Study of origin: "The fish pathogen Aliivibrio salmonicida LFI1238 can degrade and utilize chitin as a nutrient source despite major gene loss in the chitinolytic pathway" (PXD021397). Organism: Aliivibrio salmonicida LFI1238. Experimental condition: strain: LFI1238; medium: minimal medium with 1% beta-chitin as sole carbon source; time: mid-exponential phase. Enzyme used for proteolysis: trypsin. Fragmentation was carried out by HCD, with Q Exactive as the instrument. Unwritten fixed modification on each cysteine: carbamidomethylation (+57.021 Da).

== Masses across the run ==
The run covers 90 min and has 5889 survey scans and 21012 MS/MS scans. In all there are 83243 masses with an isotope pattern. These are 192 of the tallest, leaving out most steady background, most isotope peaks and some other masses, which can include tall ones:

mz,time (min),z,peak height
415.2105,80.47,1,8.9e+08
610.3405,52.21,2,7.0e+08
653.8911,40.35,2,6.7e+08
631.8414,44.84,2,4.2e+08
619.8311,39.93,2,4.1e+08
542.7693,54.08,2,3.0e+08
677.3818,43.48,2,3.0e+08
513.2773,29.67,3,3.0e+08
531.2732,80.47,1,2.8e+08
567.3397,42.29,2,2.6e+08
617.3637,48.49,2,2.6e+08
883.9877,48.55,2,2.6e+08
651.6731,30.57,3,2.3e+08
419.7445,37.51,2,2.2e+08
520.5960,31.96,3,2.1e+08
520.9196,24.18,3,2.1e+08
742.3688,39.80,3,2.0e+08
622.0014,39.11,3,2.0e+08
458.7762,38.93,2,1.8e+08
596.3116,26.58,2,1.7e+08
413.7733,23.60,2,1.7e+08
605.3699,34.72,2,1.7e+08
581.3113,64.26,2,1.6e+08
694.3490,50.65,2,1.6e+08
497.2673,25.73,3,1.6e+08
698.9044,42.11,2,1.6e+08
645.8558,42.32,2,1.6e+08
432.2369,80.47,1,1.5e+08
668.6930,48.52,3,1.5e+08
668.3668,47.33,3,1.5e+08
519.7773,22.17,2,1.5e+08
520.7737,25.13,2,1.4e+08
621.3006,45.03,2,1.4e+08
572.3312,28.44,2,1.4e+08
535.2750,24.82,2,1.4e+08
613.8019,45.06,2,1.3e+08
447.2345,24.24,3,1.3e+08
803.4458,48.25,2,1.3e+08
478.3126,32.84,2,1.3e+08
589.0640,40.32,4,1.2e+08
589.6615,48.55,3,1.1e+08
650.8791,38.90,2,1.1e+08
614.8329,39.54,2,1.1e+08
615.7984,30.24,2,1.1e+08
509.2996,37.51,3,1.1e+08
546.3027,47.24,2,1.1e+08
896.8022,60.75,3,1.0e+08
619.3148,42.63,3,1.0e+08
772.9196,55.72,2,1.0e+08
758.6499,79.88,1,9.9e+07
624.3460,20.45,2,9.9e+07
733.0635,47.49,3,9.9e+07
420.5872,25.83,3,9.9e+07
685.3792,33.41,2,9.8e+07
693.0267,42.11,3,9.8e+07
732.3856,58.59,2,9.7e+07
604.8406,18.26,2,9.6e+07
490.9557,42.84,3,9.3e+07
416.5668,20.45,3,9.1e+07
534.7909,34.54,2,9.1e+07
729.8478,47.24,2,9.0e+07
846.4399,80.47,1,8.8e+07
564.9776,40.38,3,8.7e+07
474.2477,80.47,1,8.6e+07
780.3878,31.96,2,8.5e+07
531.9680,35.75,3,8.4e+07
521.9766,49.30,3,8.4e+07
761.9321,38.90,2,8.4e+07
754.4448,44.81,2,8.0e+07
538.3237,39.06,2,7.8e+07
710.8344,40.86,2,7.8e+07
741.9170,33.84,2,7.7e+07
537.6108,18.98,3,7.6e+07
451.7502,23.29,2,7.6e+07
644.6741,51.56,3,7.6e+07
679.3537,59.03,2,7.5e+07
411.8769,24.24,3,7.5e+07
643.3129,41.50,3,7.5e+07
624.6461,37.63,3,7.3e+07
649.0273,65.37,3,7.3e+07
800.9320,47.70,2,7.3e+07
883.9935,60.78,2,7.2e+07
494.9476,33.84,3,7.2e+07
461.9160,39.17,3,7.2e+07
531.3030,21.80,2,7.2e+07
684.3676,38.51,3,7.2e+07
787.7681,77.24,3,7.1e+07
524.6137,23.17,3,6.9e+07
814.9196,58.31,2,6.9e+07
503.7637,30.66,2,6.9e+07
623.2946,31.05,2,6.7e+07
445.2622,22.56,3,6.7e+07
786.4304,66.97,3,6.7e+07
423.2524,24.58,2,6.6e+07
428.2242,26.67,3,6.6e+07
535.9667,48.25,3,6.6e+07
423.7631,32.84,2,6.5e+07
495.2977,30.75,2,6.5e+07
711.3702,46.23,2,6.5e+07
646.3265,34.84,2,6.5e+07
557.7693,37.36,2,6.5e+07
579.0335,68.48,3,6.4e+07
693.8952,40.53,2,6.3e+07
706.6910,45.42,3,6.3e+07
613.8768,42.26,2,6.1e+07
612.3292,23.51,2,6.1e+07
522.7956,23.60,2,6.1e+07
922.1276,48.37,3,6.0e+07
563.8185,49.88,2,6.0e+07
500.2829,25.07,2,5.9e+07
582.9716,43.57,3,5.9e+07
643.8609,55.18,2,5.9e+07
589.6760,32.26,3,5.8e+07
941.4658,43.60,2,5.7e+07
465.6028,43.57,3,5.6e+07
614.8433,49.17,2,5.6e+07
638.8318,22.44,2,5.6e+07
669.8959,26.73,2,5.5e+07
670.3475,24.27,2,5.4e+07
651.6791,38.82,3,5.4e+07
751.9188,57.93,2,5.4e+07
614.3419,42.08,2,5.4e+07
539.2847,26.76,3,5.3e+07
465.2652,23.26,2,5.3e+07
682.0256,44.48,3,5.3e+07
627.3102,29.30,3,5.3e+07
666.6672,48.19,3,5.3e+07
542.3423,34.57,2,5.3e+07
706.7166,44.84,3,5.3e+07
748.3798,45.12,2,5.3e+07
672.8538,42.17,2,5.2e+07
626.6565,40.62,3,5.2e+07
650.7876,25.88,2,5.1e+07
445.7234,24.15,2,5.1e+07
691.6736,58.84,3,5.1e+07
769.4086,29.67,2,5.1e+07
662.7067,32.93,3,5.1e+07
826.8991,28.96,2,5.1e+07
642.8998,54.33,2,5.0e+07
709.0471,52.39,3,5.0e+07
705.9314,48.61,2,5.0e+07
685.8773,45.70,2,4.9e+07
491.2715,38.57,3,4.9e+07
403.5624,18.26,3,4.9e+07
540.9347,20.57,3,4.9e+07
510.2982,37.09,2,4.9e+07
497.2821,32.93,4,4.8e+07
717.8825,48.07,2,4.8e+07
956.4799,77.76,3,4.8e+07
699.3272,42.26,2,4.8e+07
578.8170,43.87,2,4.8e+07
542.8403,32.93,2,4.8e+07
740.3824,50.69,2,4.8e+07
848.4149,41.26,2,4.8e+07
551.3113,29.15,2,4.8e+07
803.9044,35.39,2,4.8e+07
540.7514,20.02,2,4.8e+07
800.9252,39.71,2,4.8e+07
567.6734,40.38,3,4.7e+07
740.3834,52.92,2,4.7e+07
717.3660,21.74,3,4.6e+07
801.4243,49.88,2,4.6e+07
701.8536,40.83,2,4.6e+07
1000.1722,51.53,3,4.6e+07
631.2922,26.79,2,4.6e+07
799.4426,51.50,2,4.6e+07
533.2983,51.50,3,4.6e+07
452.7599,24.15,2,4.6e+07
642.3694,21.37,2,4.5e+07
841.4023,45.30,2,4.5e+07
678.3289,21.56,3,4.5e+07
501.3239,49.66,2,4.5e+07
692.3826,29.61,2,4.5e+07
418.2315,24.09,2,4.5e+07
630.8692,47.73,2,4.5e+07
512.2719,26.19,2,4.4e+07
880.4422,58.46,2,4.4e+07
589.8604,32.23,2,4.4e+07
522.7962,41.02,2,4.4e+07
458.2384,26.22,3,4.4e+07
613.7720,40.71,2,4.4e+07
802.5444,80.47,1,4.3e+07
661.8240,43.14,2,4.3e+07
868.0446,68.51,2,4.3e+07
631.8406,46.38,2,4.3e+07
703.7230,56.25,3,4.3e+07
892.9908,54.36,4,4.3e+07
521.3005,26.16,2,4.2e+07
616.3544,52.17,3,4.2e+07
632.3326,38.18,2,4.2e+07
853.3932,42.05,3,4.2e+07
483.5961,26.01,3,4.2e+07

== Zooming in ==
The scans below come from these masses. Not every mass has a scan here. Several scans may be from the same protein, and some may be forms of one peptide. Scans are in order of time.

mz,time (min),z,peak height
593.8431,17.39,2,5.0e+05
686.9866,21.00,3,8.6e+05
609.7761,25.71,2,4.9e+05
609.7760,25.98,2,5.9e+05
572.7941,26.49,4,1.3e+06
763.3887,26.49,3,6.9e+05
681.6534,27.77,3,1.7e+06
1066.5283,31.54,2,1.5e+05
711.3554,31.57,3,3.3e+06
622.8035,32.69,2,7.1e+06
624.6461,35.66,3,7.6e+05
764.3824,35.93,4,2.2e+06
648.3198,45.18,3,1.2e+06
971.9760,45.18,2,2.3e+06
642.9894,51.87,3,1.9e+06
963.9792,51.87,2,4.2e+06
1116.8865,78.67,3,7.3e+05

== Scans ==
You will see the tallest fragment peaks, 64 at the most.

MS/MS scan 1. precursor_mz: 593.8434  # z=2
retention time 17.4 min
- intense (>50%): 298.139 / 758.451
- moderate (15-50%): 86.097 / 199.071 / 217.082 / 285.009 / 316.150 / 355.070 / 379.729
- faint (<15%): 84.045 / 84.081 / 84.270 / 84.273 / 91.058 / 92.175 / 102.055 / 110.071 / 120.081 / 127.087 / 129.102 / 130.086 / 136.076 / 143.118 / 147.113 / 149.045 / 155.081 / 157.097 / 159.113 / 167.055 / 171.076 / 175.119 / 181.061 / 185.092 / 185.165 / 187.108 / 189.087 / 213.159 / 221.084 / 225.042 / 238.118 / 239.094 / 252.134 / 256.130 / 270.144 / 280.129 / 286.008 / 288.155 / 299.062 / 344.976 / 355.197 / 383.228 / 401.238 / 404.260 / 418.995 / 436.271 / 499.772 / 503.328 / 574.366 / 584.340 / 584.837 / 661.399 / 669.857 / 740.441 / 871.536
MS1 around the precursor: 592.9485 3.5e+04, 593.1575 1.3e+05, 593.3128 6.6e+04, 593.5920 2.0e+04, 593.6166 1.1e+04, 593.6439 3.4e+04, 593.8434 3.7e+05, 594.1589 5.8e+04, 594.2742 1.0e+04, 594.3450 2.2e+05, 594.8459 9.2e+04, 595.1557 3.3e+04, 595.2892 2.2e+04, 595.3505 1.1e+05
Proposed sequence: ESVLPSAVTKR (0.99)
From: Transketolase (tktA, B6EMW0)
Interpreted peaks: E-H2O immonium 84.05 | K-NH3 immonium 84.08 | L/I immonium 86.10 | a1 102.06 | internal PS-CO 157.10 | internal SV-CO 159.11 | y1 175.12 | internal PS 185.09 | internal VL-CO 185.17 | internal SV 187.11 | a2 189.09 | b2-H2O 199.07 | internal VL 213.16 | b2 217.08 | internal PSA-H2O 238.12 | internal PSA 256.13 | a3 288.16 | b3-H2O 298.14 | b3 316.15 | internal PSAV 355.20 | y7++ 379.73 | y3 404.26 | y8++ 436.27 | y4 503.33 | y5 574.37 | internal PSAVTK 584.34 | prec-H2O++ 584.84 | y6 661.40 | y7-H2O 740.44 | y7 758.45 | y8 871.54

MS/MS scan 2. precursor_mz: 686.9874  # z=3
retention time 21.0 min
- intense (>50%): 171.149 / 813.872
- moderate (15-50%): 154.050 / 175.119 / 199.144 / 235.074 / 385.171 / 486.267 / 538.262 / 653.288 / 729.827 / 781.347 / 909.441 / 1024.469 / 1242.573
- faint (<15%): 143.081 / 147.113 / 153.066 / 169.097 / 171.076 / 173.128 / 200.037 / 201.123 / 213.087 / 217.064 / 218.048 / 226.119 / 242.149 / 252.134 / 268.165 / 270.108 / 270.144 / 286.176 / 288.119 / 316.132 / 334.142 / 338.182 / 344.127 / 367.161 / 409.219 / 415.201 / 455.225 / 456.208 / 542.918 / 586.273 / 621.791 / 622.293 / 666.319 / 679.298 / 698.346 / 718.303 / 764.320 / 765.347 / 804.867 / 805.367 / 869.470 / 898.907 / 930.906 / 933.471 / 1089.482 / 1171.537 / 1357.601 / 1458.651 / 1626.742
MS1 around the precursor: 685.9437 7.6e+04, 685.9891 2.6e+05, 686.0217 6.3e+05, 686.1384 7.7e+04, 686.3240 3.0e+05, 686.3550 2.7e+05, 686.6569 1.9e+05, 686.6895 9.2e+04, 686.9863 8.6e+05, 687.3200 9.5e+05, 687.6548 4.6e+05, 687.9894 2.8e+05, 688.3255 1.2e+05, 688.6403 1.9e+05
Proposed sequence: VVSM(+15.99)PATDAFDKQDEAYR (0.99)
From: Transketolase (tktA, B6EMW0)
Interpreted peaks: internal PA 169.10 | a2 171.15 | y1 175.12 | b2 199.14 | internal SM(+15.99)-H2O 217.06 | internal SM(+15.99) 235.07 | internal PAT-H2O 252.13 | b3-H2O 268.17 | internal ATD-H2O 270.11 | internal PAT 270.14 | b3 286.18 | internal ATD 288.12 | internal M(+15.99)PA 316.13 | internal VSM(+15.99) 334.14 | y2 338.18 | internal PATD 385.17 | y3 409.22 | b4-H2O 415.20 | y7++ 455.23 | internal PATDA 456.21 | y4 538.26 | y9++ 586.27 | y10++ 621.79 | y10++ isotope 622.29 | y5 653.29 | y11++ 679.30 | y12++ 729.83 | y6-NH3 764.32 | y13++ 765.35 | y6 781.35 | y14-H2O++ 804.87 | y14-NH3++ 805.37 | y14++ 813.87 | y16-CH4SO++ 898.91 | y7 909.44 | y16++ 930.91 | y8 1024.47 | y9 1171.54 | y10 1242.57 | y11 1357.60 | y12 1458.65 | y14 1626.74

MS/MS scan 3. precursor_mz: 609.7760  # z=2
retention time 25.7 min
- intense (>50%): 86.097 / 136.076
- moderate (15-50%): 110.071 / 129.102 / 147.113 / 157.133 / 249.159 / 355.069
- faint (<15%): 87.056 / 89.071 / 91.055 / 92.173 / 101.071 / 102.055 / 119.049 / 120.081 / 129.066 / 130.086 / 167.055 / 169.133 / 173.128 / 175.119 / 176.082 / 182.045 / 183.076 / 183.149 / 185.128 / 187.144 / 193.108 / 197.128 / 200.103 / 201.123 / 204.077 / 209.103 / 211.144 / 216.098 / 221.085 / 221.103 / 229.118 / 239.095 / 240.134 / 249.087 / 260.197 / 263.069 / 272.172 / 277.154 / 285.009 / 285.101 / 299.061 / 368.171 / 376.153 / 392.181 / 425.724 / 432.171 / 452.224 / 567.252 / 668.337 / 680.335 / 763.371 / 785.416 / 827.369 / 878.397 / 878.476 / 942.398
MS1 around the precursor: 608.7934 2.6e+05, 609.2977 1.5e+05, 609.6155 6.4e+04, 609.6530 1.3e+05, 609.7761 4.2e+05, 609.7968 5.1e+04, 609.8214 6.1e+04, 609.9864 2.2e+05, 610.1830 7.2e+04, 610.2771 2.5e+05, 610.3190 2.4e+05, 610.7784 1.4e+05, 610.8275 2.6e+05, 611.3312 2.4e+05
Proposed sequence: YLDM(+15.99)LDYNR (0.99)
From: Tail-specific protease (prc, B6ELC6)
Interpreted peaks: L/I immonium 86.10 | N immonium 87.06 | Y immonium 136.08 | y1 175.12 | internal LD-CO 201.12 | internal LD 229.12 | a2 249.16 | internal DM(+15.99) 263.07 | b2 277.15 | internal LDM(+15.99) 376.15 | b3 392.18 | y3 452.22 | y4 567.25 | y5 680.34 | y6-CH4SO 763.37 | y6 827.37 | y7-CH4SO 878.40 | y7 942.40

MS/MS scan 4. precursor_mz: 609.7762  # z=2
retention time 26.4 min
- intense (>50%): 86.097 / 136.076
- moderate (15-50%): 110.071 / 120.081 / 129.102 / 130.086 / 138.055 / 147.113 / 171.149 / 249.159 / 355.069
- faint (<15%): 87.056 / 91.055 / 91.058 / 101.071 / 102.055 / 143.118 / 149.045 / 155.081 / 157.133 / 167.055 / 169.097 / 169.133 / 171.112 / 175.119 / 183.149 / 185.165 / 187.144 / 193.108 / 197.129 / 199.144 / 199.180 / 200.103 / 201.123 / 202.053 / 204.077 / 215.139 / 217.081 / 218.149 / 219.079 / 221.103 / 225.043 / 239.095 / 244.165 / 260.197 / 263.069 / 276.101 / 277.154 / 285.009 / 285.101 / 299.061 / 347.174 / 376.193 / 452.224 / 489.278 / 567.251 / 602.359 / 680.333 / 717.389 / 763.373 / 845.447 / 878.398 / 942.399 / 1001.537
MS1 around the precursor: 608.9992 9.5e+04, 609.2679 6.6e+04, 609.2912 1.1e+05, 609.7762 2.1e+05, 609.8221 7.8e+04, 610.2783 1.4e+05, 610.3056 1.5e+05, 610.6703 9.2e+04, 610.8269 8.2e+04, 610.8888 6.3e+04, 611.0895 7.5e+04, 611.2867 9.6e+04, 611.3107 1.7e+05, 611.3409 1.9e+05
The same precursor as scan 3. Shared peaks include that scan's b2, y1, y3, y4, y5 and y7.
Proposed sequence: YLDM(+15.99)LDYNR (0.99)
From: Tail-specific protease (prc, B6ELC6)
Interpreted peaks: L/I immonium 86.10 | N immonium 87.06 | Y immonium 136.08 | y1 175.12 | a2 249.16 | b2 277.15 | y3 452.22 | y4 567.25 | y5 680.33 | y6-CH4SO 763.37 | y7-CH4SO 878.40 | y7 942.40

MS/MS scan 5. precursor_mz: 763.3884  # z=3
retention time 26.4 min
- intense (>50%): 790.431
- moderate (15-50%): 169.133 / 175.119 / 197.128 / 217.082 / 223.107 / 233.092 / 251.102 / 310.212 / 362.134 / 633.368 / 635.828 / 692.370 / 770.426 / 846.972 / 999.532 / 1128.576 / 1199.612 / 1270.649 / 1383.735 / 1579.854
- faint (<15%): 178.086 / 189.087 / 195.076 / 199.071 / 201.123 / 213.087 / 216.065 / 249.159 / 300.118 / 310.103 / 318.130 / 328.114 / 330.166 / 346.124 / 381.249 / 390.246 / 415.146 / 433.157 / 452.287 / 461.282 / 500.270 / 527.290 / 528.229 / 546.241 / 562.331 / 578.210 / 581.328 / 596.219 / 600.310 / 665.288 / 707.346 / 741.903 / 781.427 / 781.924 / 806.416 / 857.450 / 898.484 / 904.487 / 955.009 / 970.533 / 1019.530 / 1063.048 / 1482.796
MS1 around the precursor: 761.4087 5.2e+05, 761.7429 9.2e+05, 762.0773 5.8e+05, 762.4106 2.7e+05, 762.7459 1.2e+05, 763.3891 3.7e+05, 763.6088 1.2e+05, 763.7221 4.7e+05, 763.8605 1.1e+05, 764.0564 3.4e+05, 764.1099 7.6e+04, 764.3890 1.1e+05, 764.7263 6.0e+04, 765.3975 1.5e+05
Proposed sequence: YSETDLPVLAAETQHATASKR (0.99)
From: Tail-specific protease (prc, B6ELC6)
Interpreted peaks: internal PV-CO 169.13 | y1 175.12 | internal SE-CO 189.09 | internal PV 197.13 | internal SE-H2O 199.07 | internal SE 217.08 | a2 223.11 | b2-H2O 233.09 | b2 251.10 | internal SET-H2O 300.12 | internal LPV 310.21 | internal SET 318.13 | internal ETD-H2O 328.11 | internal TDL 330.17 | internal ETD 346.12 | b3-H2O 362.13 | internal PVLA 381.25 | y3 390.25 | internal SETD 433.16 | internal PVLAA 452.29 | y4 461.28 | y9++ 500.27 | y5 562.33 | b5-H2O 578.21 | internal PVLAAE 581.33 | b5 596.22 | y11++ 600.31 | y6 633.37 | y12++ 635.83 | y13++ 692.37 | y14++ 741.90 | y7 770.43 | y15-H2O++ 781.43 | y15-NH3++ 781.92 | y15++ 790.43 | y16++ 846.97 | y8 898.48 | y17++ 904.49 | y18++ 955.01 | y9 999.53 | y19++ 1019.53 | y20++ 1063.05 | y10 1128.58 | y11 1199.61 | y12 1270.65 | y13 1383.74 | y14 1482.80 | y15 1579.85

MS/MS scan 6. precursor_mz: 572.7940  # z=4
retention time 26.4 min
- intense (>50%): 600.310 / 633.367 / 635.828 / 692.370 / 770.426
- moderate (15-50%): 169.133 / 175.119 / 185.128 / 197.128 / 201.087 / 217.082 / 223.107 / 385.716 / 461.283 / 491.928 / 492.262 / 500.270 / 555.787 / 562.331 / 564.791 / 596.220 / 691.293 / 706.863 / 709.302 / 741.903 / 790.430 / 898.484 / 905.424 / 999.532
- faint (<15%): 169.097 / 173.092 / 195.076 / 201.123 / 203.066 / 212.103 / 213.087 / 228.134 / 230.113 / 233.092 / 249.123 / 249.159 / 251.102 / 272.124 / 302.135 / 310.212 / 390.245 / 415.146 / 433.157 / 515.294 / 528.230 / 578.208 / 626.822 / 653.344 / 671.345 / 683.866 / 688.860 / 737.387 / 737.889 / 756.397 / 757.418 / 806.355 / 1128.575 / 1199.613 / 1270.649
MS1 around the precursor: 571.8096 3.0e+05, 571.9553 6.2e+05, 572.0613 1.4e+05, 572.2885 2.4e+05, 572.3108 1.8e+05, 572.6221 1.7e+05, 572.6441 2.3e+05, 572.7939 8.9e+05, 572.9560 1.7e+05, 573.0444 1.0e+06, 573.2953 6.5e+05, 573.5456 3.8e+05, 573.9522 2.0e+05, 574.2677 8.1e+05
The same neutral mass as scan 5, at another charge and at about the same time. Shared peaks include scan 5's y10, y11, y11++, y12, y12++, y13++, y14++ and y15++.
Proposed sequence: YSETDLPVLAAETQHATASKR (0.99)
From: Tail-specific protease (prc, B6ELC6)
Interpreted peaks: internal PV-CO 169.13 | internal AT 173.09 | y1 175.12 | internal LA 185.13 | internal PV 197.13 | internal AE 201.09 | internal TQ-H2O 212.10 | internal SE 217.08 | a2 223.11 | internal TQ 230.11 | b2-H2O 233.09 | b2 251.10 | internal AAE 272.12 | internal AET 302.14 | internal LPV 310.21 | y7++ 385.72 | y3 390.25 | internal SETD 433.16 | y4 461.28 | y9++ 500.27 | y10-H2O++ 555.79 | y5 562.33 | y10++ 564.79 | b5-H2O 578.21 | b5 596.22 | y11++ 600.31 | y12-H2O++ 626.82 | y6 633.37 | y12++ 635.83 | b6-H2O 691.29 | y13++ 692.37 | b6 709.30 | y14++ 741.90 | y7 770.43 | y15++ 790.43 | b7 806.36 | y8 898.48 | b8 905.42 | y9 999.53 | y10 1128.58 | y11 1199.61 | y12 1270.65

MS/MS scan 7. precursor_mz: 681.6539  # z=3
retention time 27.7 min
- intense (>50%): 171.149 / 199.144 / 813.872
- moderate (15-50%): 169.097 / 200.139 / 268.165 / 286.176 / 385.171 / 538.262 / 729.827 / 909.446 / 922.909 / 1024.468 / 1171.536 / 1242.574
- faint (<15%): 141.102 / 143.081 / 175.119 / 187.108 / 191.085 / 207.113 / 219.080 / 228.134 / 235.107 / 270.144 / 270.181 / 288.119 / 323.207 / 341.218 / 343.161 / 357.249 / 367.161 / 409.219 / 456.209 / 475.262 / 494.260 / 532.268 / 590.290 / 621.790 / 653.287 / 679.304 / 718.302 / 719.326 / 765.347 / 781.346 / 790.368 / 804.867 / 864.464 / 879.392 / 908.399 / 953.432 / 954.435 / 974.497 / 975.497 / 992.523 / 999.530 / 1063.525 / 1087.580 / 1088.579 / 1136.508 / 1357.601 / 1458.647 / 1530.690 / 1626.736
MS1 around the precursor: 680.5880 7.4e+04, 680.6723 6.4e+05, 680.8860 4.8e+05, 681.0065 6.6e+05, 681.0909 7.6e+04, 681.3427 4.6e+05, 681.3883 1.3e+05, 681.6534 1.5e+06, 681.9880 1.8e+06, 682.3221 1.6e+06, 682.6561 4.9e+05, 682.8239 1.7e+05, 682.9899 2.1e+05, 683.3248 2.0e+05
Compared with scan 2, the neutral mass is about 16.00 Da lighter. Recurring here: scan 2's y10++, y11, y11++, y12, y12++, y13++, y14 and y14++. Shifted by that mass, divided by the ion's charge: that scan's y16++ to 922.91.
Proposed sequence: VVSMPATDAFDKQDEAYR (0.99)
From: Transketolase (tktA, B6EMW0)
Interpreted peaks: internal PA-CO 141.10 | internal PA 169.10 | a2 171.15 | y1 175.12 | internal VS 187.11 | internal SM-CO 191.09 | b2 199.14 | internal AY-CO 207.11 | internal SM 219.08 | internal AY 235.11 | b3-H2O 268.17 | internal PAT 270.14 | b3 286.18 | internal ATD 288.12 | internal PATD 385.17 | y3 409.22 | internal PATDA 456.21 | y4 538.26 | y10++ 621.79 | y5 653.29 | y11++ 679.30 | y12++ 729.83 | y13++ 765.35 | y6 781.35 | y14-H2O++ 804.87 | y14++ 813.87 | y15++ 879.39 | y7 909.45 | y16++ 922.91 | y8 1024.47 | y9 1171.54 | y10 1242.57 | y11 1357.60 | y12 1458.65 | y14 1626.74
Likely co-fragmented peptide: NIDLPDDSPYSK (2+), giving b2 228.13 | b3 343.16 | y4 494.26 | y8 908.40 | y10 1136.51

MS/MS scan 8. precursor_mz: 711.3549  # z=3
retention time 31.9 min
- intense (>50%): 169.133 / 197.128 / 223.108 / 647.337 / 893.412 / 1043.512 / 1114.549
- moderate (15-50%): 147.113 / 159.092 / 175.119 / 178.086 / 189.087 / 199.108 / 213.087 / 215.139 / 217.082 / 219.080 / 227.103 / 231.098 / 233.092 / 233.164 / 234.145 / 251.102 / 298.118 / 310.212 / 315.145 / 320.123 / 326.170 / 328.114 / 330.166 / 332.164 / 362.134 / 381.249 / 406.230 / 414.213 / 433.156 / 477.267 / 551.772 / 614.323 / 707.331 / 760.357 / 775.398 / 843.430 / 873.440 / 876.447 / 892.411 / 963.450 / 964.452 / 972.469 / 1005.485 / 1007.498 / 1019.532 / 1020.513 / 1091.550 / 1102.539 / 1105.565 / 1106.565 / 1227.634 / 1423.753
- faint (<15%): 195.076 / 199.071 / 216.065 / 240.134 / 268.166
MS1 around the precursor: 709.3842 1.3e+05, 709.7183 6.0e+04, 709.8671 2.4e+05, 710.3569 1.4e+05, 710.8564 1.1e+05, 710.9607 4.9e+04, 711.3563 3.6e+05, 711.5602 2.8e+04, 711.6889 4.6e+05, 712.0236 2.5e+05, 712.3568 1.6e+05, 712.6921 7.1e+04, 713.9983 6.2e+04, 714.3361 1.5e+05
Compared with scan 5, the neutral mass is about 156.10 Da lighter. Recurring here: scan 5's b2. Shifted by that mass: scan 5's y3 to 234.15 (y2 here), y5 to 406.23 (y4 here), y6 to 477.27 (y5 here), y7 to 614.32 (y6 here), y9 to 843.43 (y8 here).
Proposed sequence: YSETDLPVLAAETQHATASK (0.99)
From: Tail-specific protease (prc, B6ELC6)
Interpreted peaks: y1 147.11 | a2 223.11 | b2-H2O 233.09 | y2 234.15 | b2 251.10 | internal LPV 310.21 | internal DLP 326.17 | internal TDL 330.17 | b3-H2O 362.13 | internal PVLA 381.25 | y4 406.23 | internal SETD 433.16 | y5 477.27 | y6 614.32 | y8 843.43 | y9 972.47 | y10 1043.51 | y11 1114.55 | y12 1227.63 | y14 1423.75

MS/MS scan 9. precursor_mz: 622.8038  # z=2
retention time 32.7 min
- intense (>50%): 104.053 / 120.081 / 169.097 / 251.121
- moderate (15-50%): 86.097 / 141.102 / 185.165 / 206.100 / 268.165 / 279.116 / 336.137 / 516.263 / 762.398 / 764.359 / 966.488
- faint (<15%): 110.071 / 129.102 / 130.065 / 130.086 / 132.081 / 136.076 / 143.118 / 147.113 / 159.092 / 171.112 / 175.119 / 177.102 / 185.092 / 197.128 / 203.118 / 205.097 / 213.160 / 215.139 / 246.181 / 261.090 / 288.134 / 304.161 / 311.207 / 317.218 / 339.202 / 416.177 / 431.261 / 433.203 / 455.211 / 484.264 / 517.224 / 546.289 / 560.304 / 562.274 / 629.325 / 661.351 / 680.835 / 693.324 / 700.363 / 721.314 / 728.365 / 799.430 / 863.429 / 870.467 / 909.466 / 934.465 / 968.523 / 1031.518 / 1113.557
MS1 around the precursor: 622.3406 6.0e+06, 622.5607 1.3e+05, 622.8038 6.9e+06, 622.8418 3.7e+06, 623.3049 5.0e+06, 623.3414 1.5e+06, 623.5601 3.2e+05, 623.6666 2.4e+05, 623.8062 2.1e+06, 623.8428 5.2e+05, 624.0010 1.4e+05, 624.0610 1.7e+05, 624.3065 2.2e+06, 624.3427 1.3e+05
Proposed sequence: MFGFTTENAVK (0.99)
From: Transketolase (tktA, B6EMW0)
Interpreted peaks: M immonium 104.05 | F immonium 120.08 | y1-H2O 129.10 | y1-NH3 130.09 | internal AV-CO 143.12 | y1 147.11 | internal AV 171.11 | internal FG-CO 177.10 | internal FG 205.10 | y2 246.18 | a2 251.12 | b2 279.12 | y3 317.22 | b3 336.14 | internal TENA 416.18 | y4 431.26 | y5 560.30 | y6 661.35 | y7 762.40 | y8 909.47 | y9 966.49 | y10 1113.56
Likely co-fragmented peptide: VLPAVAM(+15.99)LEER (2+), giving y1 175.12 | b2 213.16 | y2 304.16 | y3 433.20 | y4 546.29 | y5 693.32 | y6 764.36 | y7 863.43 | y8 934.47 | y9 1031.52

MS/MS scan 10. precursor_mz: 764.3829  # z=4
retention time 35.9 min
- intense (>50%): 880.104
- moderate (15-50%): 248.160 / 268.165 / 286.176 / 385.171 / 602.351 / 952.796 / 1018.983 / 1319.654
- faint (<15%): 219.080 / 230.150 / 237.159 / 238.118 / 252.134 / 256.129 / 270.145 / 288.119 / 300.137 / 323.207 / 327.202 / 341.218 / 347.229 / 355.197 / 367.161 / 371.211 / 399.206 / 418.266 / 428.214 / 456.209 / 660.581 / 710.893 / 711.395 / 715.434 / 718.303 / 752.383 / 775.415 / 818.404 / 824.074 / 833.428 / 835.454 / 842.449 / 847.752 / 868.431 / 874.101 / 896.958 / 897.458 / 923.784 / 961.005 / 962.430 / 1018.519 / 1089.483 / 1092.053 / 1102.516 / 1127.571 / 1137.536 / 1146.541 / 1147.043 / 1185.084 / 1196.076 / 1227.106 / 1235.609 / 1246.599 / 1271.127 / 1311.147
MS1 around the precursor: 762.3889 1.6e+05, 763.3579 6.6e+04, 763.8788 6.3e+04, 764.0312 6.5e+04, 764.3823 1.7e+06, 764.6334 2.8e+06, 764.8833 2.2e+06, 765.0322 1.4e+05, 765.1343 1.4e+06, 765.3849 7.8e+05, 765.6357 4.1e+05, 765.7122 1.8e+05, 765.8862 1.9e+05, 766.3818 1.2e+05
Relative to scan 7, this peptide measures about 1011.56 Da heavier. The peaks in common include scan 7's b3. Moved by the same mass, divided by the ion's charge: scan 7's y10++ to 1127.57 (y20++ here), y11++ to 1185.08 (y21++ here), y12++ to 1235.61 (y22++ here), y13++ to 1271.13 (y23++ here), y14++ to 1319.65 (y24++ here).
Proposed sequence: VVSMPATDAFDKQDEAYRESVLPSAVTK (0.99)
From: Transketolase (tktA, B6EMW0)
Interpreted peaks: internal SM 219.08 | y2-H2O 230.15 | internal PSA-H2O 238.12 | y2 248.16 | internal PAT-H2O 252.13 | internal PSA 256.13 | b3-H2O 268.17 | internal PAT 270.15 | b3 286.18 | internal ATD 288.12 | internal MPA 300.14 | y3 347.23 | internal PSAV 355.20 | internal PATD 385.17 | b4-H2O 399.21 | y4 418.27 | internal PATDA 456.21 | y6 602.35 | y13++ 710.89 | y13++ isotope 711.40 | y7 715.43 | y14++ 775.42 | y22+++ 824.07 | y23+++ 847.75 | y24+++ 880.10 | y16++ 896.96 | y16++ isotope 897.46 | y25+++ 923.78 | y26+++ 952.80 | y17++ 961.01 | y18++ 1018.52 | y19++ 1092.05 | y20++ 1127.57 | y21++ 1185.08 | y22++ 1235.61 | y23++ 1271.13 | y24-NH3++ 1311.15 | y24++ 1319.65

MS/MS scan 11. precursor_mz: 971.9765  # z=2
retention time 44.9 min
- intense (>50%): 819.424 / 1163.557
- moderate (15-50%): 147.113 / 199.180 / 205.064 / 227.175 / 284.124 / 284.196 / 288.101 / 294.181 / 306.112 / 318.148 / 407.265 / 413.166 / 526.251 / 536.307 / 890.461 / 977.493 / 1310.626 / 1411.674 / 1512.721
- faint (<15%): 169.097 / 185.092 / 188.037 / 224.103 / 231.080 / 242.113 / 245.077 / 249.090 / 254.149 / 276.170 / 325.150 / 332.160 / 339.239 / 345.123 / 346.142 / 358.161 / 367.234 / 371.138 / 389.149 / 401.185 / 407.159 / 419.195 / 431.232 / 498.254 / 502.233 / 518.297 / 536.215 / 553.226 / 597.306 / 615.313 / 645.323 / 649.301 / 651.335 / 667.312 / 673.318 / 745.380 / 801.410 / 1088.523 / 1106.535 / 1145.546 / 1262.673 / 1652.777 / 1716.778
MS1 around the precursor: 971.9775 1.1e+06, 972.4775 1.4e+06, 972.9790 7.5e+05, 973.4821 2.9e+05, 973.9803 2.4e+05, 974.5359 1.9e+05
Proposed sequence: IIGM(+15.99)TTFGESAPADELFK (0.99)
From: Transketolase (tktA, B6EMW0)
Interpreted peaks: y1 147.11 | internal AP 169.10 | a2 199.18 | internal GM(+15.99) 205.06 | b2 227.18 | internal M(+15.99)T-H2O 231.08 | internal DE 245.08 | internal M(+15.99)T 249.09 | y2-H2O 276.17 | internal PAD 284.12 | b3 284.20 | internal GM(+15.99)T-H2O 288.10 | y2 294.18 | internal GM(+15.99)T 306.11 | internal IGM(+15.99) 318.15 | internal DEL 358.16 | b4-CH4SO 367.23 | internal GM(+15.99)TT 407.16 | y3 407.27 | internal PADE 413.17 | internal IGM(+15.99)T 419.20 | b4 431.23 | y4-H2O 518.30 | internal PADEL 526.25 | y4 536.31 | b6-H2O 615.31 | y5 651.34 | internal PADELF 673.32 | y7-H2O 801.41 | y7 819.42 | y8 890.46 | y9 977.49 | y10-H2O 1088.52 | y10 1106.54 | y11-H2O 1145.55 | y11 1163.56 | y12 1310.63 | y13 1411.67 | y14 1512.72 | y16-CH4SO 1652.78 | y16 1716.78

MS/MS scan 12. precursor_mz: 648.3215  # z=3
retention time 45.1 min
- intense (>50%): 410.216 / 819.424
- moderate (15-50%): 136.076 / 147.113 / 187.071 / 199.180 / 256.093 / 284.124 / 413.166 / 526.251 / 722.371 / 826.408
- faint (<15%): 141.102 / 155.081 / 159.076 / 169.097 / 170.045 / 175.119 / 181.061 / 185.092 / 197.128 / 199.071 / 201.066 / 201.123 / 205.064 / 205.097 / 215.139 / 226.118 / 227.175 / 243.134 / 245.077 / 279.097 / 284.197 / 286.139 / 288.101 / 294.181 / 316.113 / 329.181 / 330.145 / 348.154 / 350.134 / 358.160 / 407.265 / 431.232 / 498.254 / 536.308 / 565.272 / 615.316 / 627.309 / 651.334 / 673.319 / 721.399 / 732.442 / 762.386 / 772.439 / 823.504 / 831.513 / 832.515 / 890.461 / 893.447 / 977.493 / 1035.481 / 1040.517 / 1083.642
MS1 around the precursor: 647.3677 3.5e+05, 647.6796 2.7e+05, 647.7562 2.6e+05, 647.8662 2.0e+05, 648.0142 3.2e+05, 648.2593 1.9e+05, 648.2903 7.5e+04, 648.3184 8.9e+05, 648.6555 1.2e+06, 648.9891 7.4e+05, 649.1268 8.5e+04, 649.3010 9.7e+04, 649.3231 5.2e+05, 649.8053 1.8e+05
Same neutral mass as scan 11, in a different charge state and at about the same time. The peaks in common include scan 11's y1, y2, y3, y4, y5, y7, y8 and y9.
Proposed sequence: IIGM(+15.99)TTFGESAPADELFK (0.99)
From: Transketolase (tktA, B6EMW0)
Interpreted peaks: internal AP-CO 141.10 | y1 147.11 | internal SA 159.08 | internal AP 169.10 | internal GE 187.07 | a2 199.18 | internal GM(+15.99) 205.06 | internal FG 205.10 | internal EL-CO 215.14 | b2 227.18 | internal EL 243.13 | internal DE 245.08 | internal PAD 284.12 | b3 284.20 | y2 294.18 | internal ADE 316.11 | internal DEL 358.16 | y3 407.27 | y7++ 410.22 | internal PADE 413.17 | b4 431.23 | internal PADEL 526.25 | y4 536.31 | b6-H2O 615.32 | y5 651.33 | internal PADELF 673.32 | y6 722.37 | b7-H2O 762.39 | y7 819.42 | y8 890.46 | y9 977.49 | b10-H2O 1035.48

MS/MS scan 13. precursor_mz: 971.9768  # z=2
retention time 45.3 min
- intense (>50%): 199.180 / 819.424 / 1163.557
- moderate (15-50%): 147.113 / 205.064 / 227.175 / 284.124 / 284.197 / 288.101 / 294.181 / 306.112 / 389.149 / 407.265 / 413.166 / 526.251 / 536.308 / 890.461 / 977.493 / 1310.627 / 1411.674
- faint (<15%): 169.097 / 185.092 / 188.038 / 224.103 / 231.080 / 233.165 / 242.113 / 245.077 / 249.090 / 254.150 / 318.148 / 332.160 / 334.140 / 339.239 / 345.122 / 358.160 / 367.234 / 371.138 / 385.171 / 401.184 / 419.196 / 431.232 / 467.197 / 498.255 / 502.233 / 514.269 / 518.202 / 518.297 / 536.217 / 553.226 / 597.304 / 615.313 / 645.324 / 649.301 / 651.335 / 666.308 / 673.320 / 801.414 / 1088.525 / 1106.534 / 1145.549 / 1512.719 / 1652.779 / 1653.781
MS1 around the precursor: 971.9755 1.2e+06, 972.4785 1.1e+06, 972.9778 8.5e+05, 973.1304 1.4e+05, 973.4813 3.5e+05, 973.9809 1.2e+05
The same precursor as scan 11 and at about the same time. The peaks in common include scan 11's y7, y8, y9, y10, y11, y12, y13 and y14.
Proposed sequence: IIGM(+15.99)TTFGESAPADELFK (0.99)
From: Transketolase (tktA, B6EMW0)
Interpreted peaks: y1 147.11 | internal AP 169.10 | a2 199.18 | internal GM(+15.99) 205.06 | b2 227.18 | internal M(+15.99)T-H2O 231.08 | internal DE 245.08 | internal M(+15.99)T 249.09 | internal PAD 284.12 | b3 284.20 | internal GM(+15.99)T-H2O 288.10 | y2 294.18 | internal GM(+15.99)T 306.11 | internal IGM(+15.99) 318.15 | internal FGE 334.14 | internal DEL 358.16 | b4-CH4SO 367.23 | internal ESAP 385.17 | y3 407.27 | internal PADE 413.17 | internal IGM(+15.99)T 419.20 | b4 431.23 | b5-H2O 514.27 | y4-H2O 518.30 | internal PADEL 526.25 | y4 536.31 | b6-H2O 615.31 | y5 651.34 | internal PADELF 673.32 | y7-H2O 801.41 | y7 819.42 | y8 890.46 | y9 977.49 | y10-H2O 1088.53 | y10 1106.53 | y11-H2O 1145.55 | y11 1163.56 | y12 1310.63 | y13 1411.67 | y14 1512.72 | y16-CH4SO 1652.78 | y16-CH4SO isotope 1653.78

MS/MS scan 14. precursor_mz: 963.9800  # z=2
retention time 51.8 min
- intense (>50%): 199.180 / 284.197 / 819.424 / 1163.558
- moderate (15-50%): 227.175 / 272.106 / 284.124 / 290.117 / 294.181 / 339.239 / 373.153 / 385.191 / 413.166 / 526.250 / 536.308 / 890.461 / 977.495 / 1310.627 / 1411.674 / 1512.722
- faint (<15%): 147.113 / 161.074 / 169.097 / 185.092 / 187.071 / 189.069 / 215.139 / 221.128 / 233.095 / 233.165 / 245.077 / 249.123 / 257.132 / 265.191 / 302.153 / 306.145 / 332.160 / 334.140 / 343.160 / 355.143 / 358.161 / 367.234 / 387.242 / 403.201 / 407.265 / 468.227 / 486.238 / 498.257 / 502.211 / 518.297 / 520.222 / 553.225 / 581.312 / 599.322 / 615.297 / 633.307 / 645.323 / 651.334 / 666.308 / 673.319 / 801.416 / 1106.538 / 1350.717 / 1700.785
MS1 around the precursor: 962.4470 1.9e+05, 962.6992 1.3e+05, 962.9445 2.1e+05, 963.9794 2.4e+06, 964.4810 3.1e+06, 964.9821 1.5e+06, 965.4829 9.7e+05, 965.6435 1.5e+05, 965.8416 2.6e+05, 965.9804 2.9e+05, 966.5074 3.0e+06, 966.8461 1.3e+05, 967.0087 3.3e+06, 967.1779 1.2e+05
Relative to scan 11, the neutral mass is about 15.99 Da lighter. The peaks in common include that scan's y7, y8, y9, y10, y11, y12, y13 and y14. Moved by the same mass: scan 11's y16 to 1700.79.
Proposed sequence: IIGMTTFGESAPADELFK (0.99)
From: Transketolase (tktA, B6EMW0)
Interpreted peaks: y1 147.11 | internal GM-CO 161.07 | internal AP 169.10 | internal GE 187.07 | internal GM 189.07 | a2 199.18 | internal TF-CO 221.13 | b2 227.18 | internal MT 233.10 | internal DE 245.08 | internal TF 249.12 | internal GMT-H2O 272.11 | internal PAD 284.12 | b3 284.20 | internal GMT 290.12 | y2 294.18 | internal IGM 302.15 | internal TFG 306.15 | internal MTT 334.14 | internal DEL 358.16 | internal IGMT 403.20 | y3 407.27 | internal PADE 413.17 | y4-H2O 518.30 | internal PADEL 526.25 | y4 536.31 | b6-H2O 599.32 | y5 651.33 | internal PADELF 673.32 | y7-H2O 801.42 | y7 819.42 | y8 890.46 | y9 977.50 | y10 1106.54 | y11 1163.56 | y12 1310.63 | y13 1411.67 | y14 1512.72 | y16 1700.79

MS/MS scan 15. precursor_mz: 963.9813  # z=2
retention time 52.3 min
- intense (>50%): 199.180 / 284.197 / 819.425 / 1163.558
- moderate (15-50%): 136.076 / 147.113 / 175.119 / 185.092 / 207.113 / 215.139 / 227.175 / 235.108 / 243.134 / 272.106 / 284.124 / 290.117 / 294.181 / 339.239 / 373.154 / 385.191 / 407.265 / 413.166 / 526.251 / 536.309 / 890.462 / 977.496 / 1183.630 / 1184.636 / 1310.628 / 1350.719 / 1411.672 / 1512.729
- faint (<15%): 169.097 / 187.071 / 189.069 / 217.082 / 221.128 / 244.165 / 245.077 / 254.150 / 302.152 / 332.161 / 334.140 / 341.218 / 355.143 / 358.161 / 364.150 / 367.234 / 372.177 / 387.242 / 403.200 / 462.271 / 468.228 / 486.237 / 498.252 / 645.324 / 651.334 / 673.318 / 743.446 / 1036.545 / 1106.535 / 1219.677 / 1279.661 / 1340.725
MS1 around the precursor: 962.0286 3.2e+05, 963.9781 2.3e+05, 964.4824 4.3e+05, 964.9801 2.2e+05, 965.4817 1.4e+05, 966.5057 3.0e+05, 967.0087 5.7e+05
The same precursor as scan 14. The peaks in common include that scan's y7, y8, y9, y10, y11, y12, y13 and y14.
Proposed sequence: IIGMTTFGESAPADELFK (0.99)
From: Transketolase (tktA, B6EMW0)
Interpreted peaks: y1 147.11 | internal AP 169.10 | internal GE 187.07 | internal GM 189.07 | a2 199.18 | internal EL-CO 215.14 | internal ES 217.08 | b2 227.18 | internal EL 243.13 | internal DE 245.08 | internal GMT-H2O 272.11 | internal PAD 284.12 | b3 284.20 | internal GMT 290.12 | y2 294.18 | internal IGM 302.15 | internal FGE 334.14 | internal DEL 358.16 | internal IGMT 403.20 | y3 407.27 | internal PADE 413.17 | internal PADEL 526.25 | y4 536.31 | y5 651.33 | internal PADELF 673.32 | y7 819.43 | y8 890.46 | y9 977.50 | y10 1106.54 | y11 1163.56 | y12 1310.63 | y13 1411.67 | y14 1512.73

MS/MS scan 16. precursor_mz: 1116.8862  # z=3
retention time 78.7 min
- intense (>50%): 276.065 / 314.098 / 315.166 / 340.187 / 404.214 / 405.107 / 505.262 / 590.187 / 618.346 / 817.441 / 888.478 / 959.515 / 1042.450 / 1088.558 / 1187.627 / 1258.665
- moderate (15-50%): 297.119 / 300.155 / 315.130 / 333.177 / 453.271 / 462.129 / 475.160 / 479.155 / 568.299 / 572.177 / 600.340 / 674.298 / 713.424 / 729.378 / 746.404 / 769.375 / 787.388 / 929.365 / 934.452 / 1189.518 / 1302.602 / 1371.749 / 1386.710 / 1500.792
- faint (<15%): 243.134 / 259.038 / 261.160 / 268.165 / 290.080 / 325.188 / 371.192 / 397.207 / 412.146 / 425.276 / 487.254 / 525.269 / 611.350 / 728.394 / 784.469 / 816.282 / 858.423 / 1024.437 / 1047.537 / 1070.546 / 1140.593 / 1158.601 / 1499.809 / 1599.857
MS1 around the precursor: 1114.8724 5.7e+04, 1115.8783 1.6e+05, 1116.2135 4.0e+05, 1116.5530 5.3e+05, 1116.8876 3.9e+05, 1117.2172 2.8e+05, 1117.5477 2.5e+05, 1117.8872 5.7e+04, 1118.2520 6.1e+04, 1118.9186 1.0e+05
Proposed sequence: DCEGQPELIFIATGSEVELAVEAAAQLTAEGK selected as M+2 (0.99)
From: Transketolase (tktA, B6EMW0)
Interpreted peaks: internal EL 243.13 | internal IF 261.16 | b2 276.07 | internal CE 290.08 | internal EGQ-H2O 297.12 | internal AVE 300.16 | internal EGQ 315.13 | y3-H2O 315.17 | y3 333.18 | internal PEL 340.19 | internal AVEA 371.19 | y4 404.21 | b3 405.11 | internal PELI 453.27 | b4 462.13 | internal CEGQ 475.16 | y5-H2O 487.25 | y5 505.26 | b5-H2O 572.18 | b5 590.19 | y6-H2O 600.34 | y6 618.35 | internal PELIFI 713.42 | y7-H2O 728.39 | y7-NH3 729.38 | y7 746.40 | b7 816.28 | y8 817.44 | y9 888.48 | b8 929.37 | y10 959.52 | b9-H2O 1024.44 | b9 1042.45 | y11-H2O 1070.55 | y11 1088.56 | y12 1187.63 | b10 1189.52 | y13 1258.67 | b11 1302.60 | y14 1371.75 | y15 1500.79 | y16 1599.86

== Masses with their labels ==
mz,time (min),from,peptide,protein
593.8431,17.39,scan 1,ESVLPSAVTKR,tktA
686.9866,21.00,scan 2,VVSM(+15.99)PATDAFDKQDEAYR,tktA
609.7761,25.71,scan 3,YLDM(+15.99)LDYNR,prc
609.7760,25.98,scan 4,YLDM(+15.99)LDYNR,prc
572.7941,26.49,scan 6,YSETDLPVLAAETQHATASKR,prc
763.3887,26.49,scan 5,YSETDLPVLAAETQHATASKR,prc
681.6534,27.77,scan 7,VVSMPATDAFDKQDEAYR,tktA
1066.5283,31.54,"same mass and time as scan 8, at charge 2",YSETDLPVLAAETQHATASK,prc
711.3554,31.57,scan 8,YSETDLPVLAAETQHATASK,prc
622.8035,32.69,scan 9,MFGFTTENAVK,tktA
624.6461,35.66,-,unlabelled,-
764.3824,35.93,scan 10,VVSMPATDAFDKQDEAYRESVLPSAVTK,tktA
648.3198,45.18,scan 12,IIGM(+15.99)TTFGESAPADELFK,tktA
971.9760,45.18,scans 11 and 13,IIGM(+15.99)TTFGESAPADELFK,tktA
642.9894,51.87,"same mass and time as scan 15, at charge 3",IIGMTTFGESAPADELFK,tktA
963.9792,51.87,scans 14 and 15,IIGMTTFGESAPADELFK,tktA
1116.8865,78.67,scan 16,DCEGQPELIFIATGSEVELAVEAAAQLTAEGK selected as M+2,tktA

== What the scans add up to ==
- Scans 1, 2, 7, 9, 10, 11, 12, 13, 14, 15 and 16: 6 peptides of Transketolase (tktA, B6EMW0). These scans cover residues 546-577, 581-609 and 630-658 of its 665 residues.
- Scans 3, 4, 5, 6 and 8: 3 peptides of Tail-specific protease (prc, B6ELC6). These scans cover residues 32-52 and 79-87 of its 672 residues.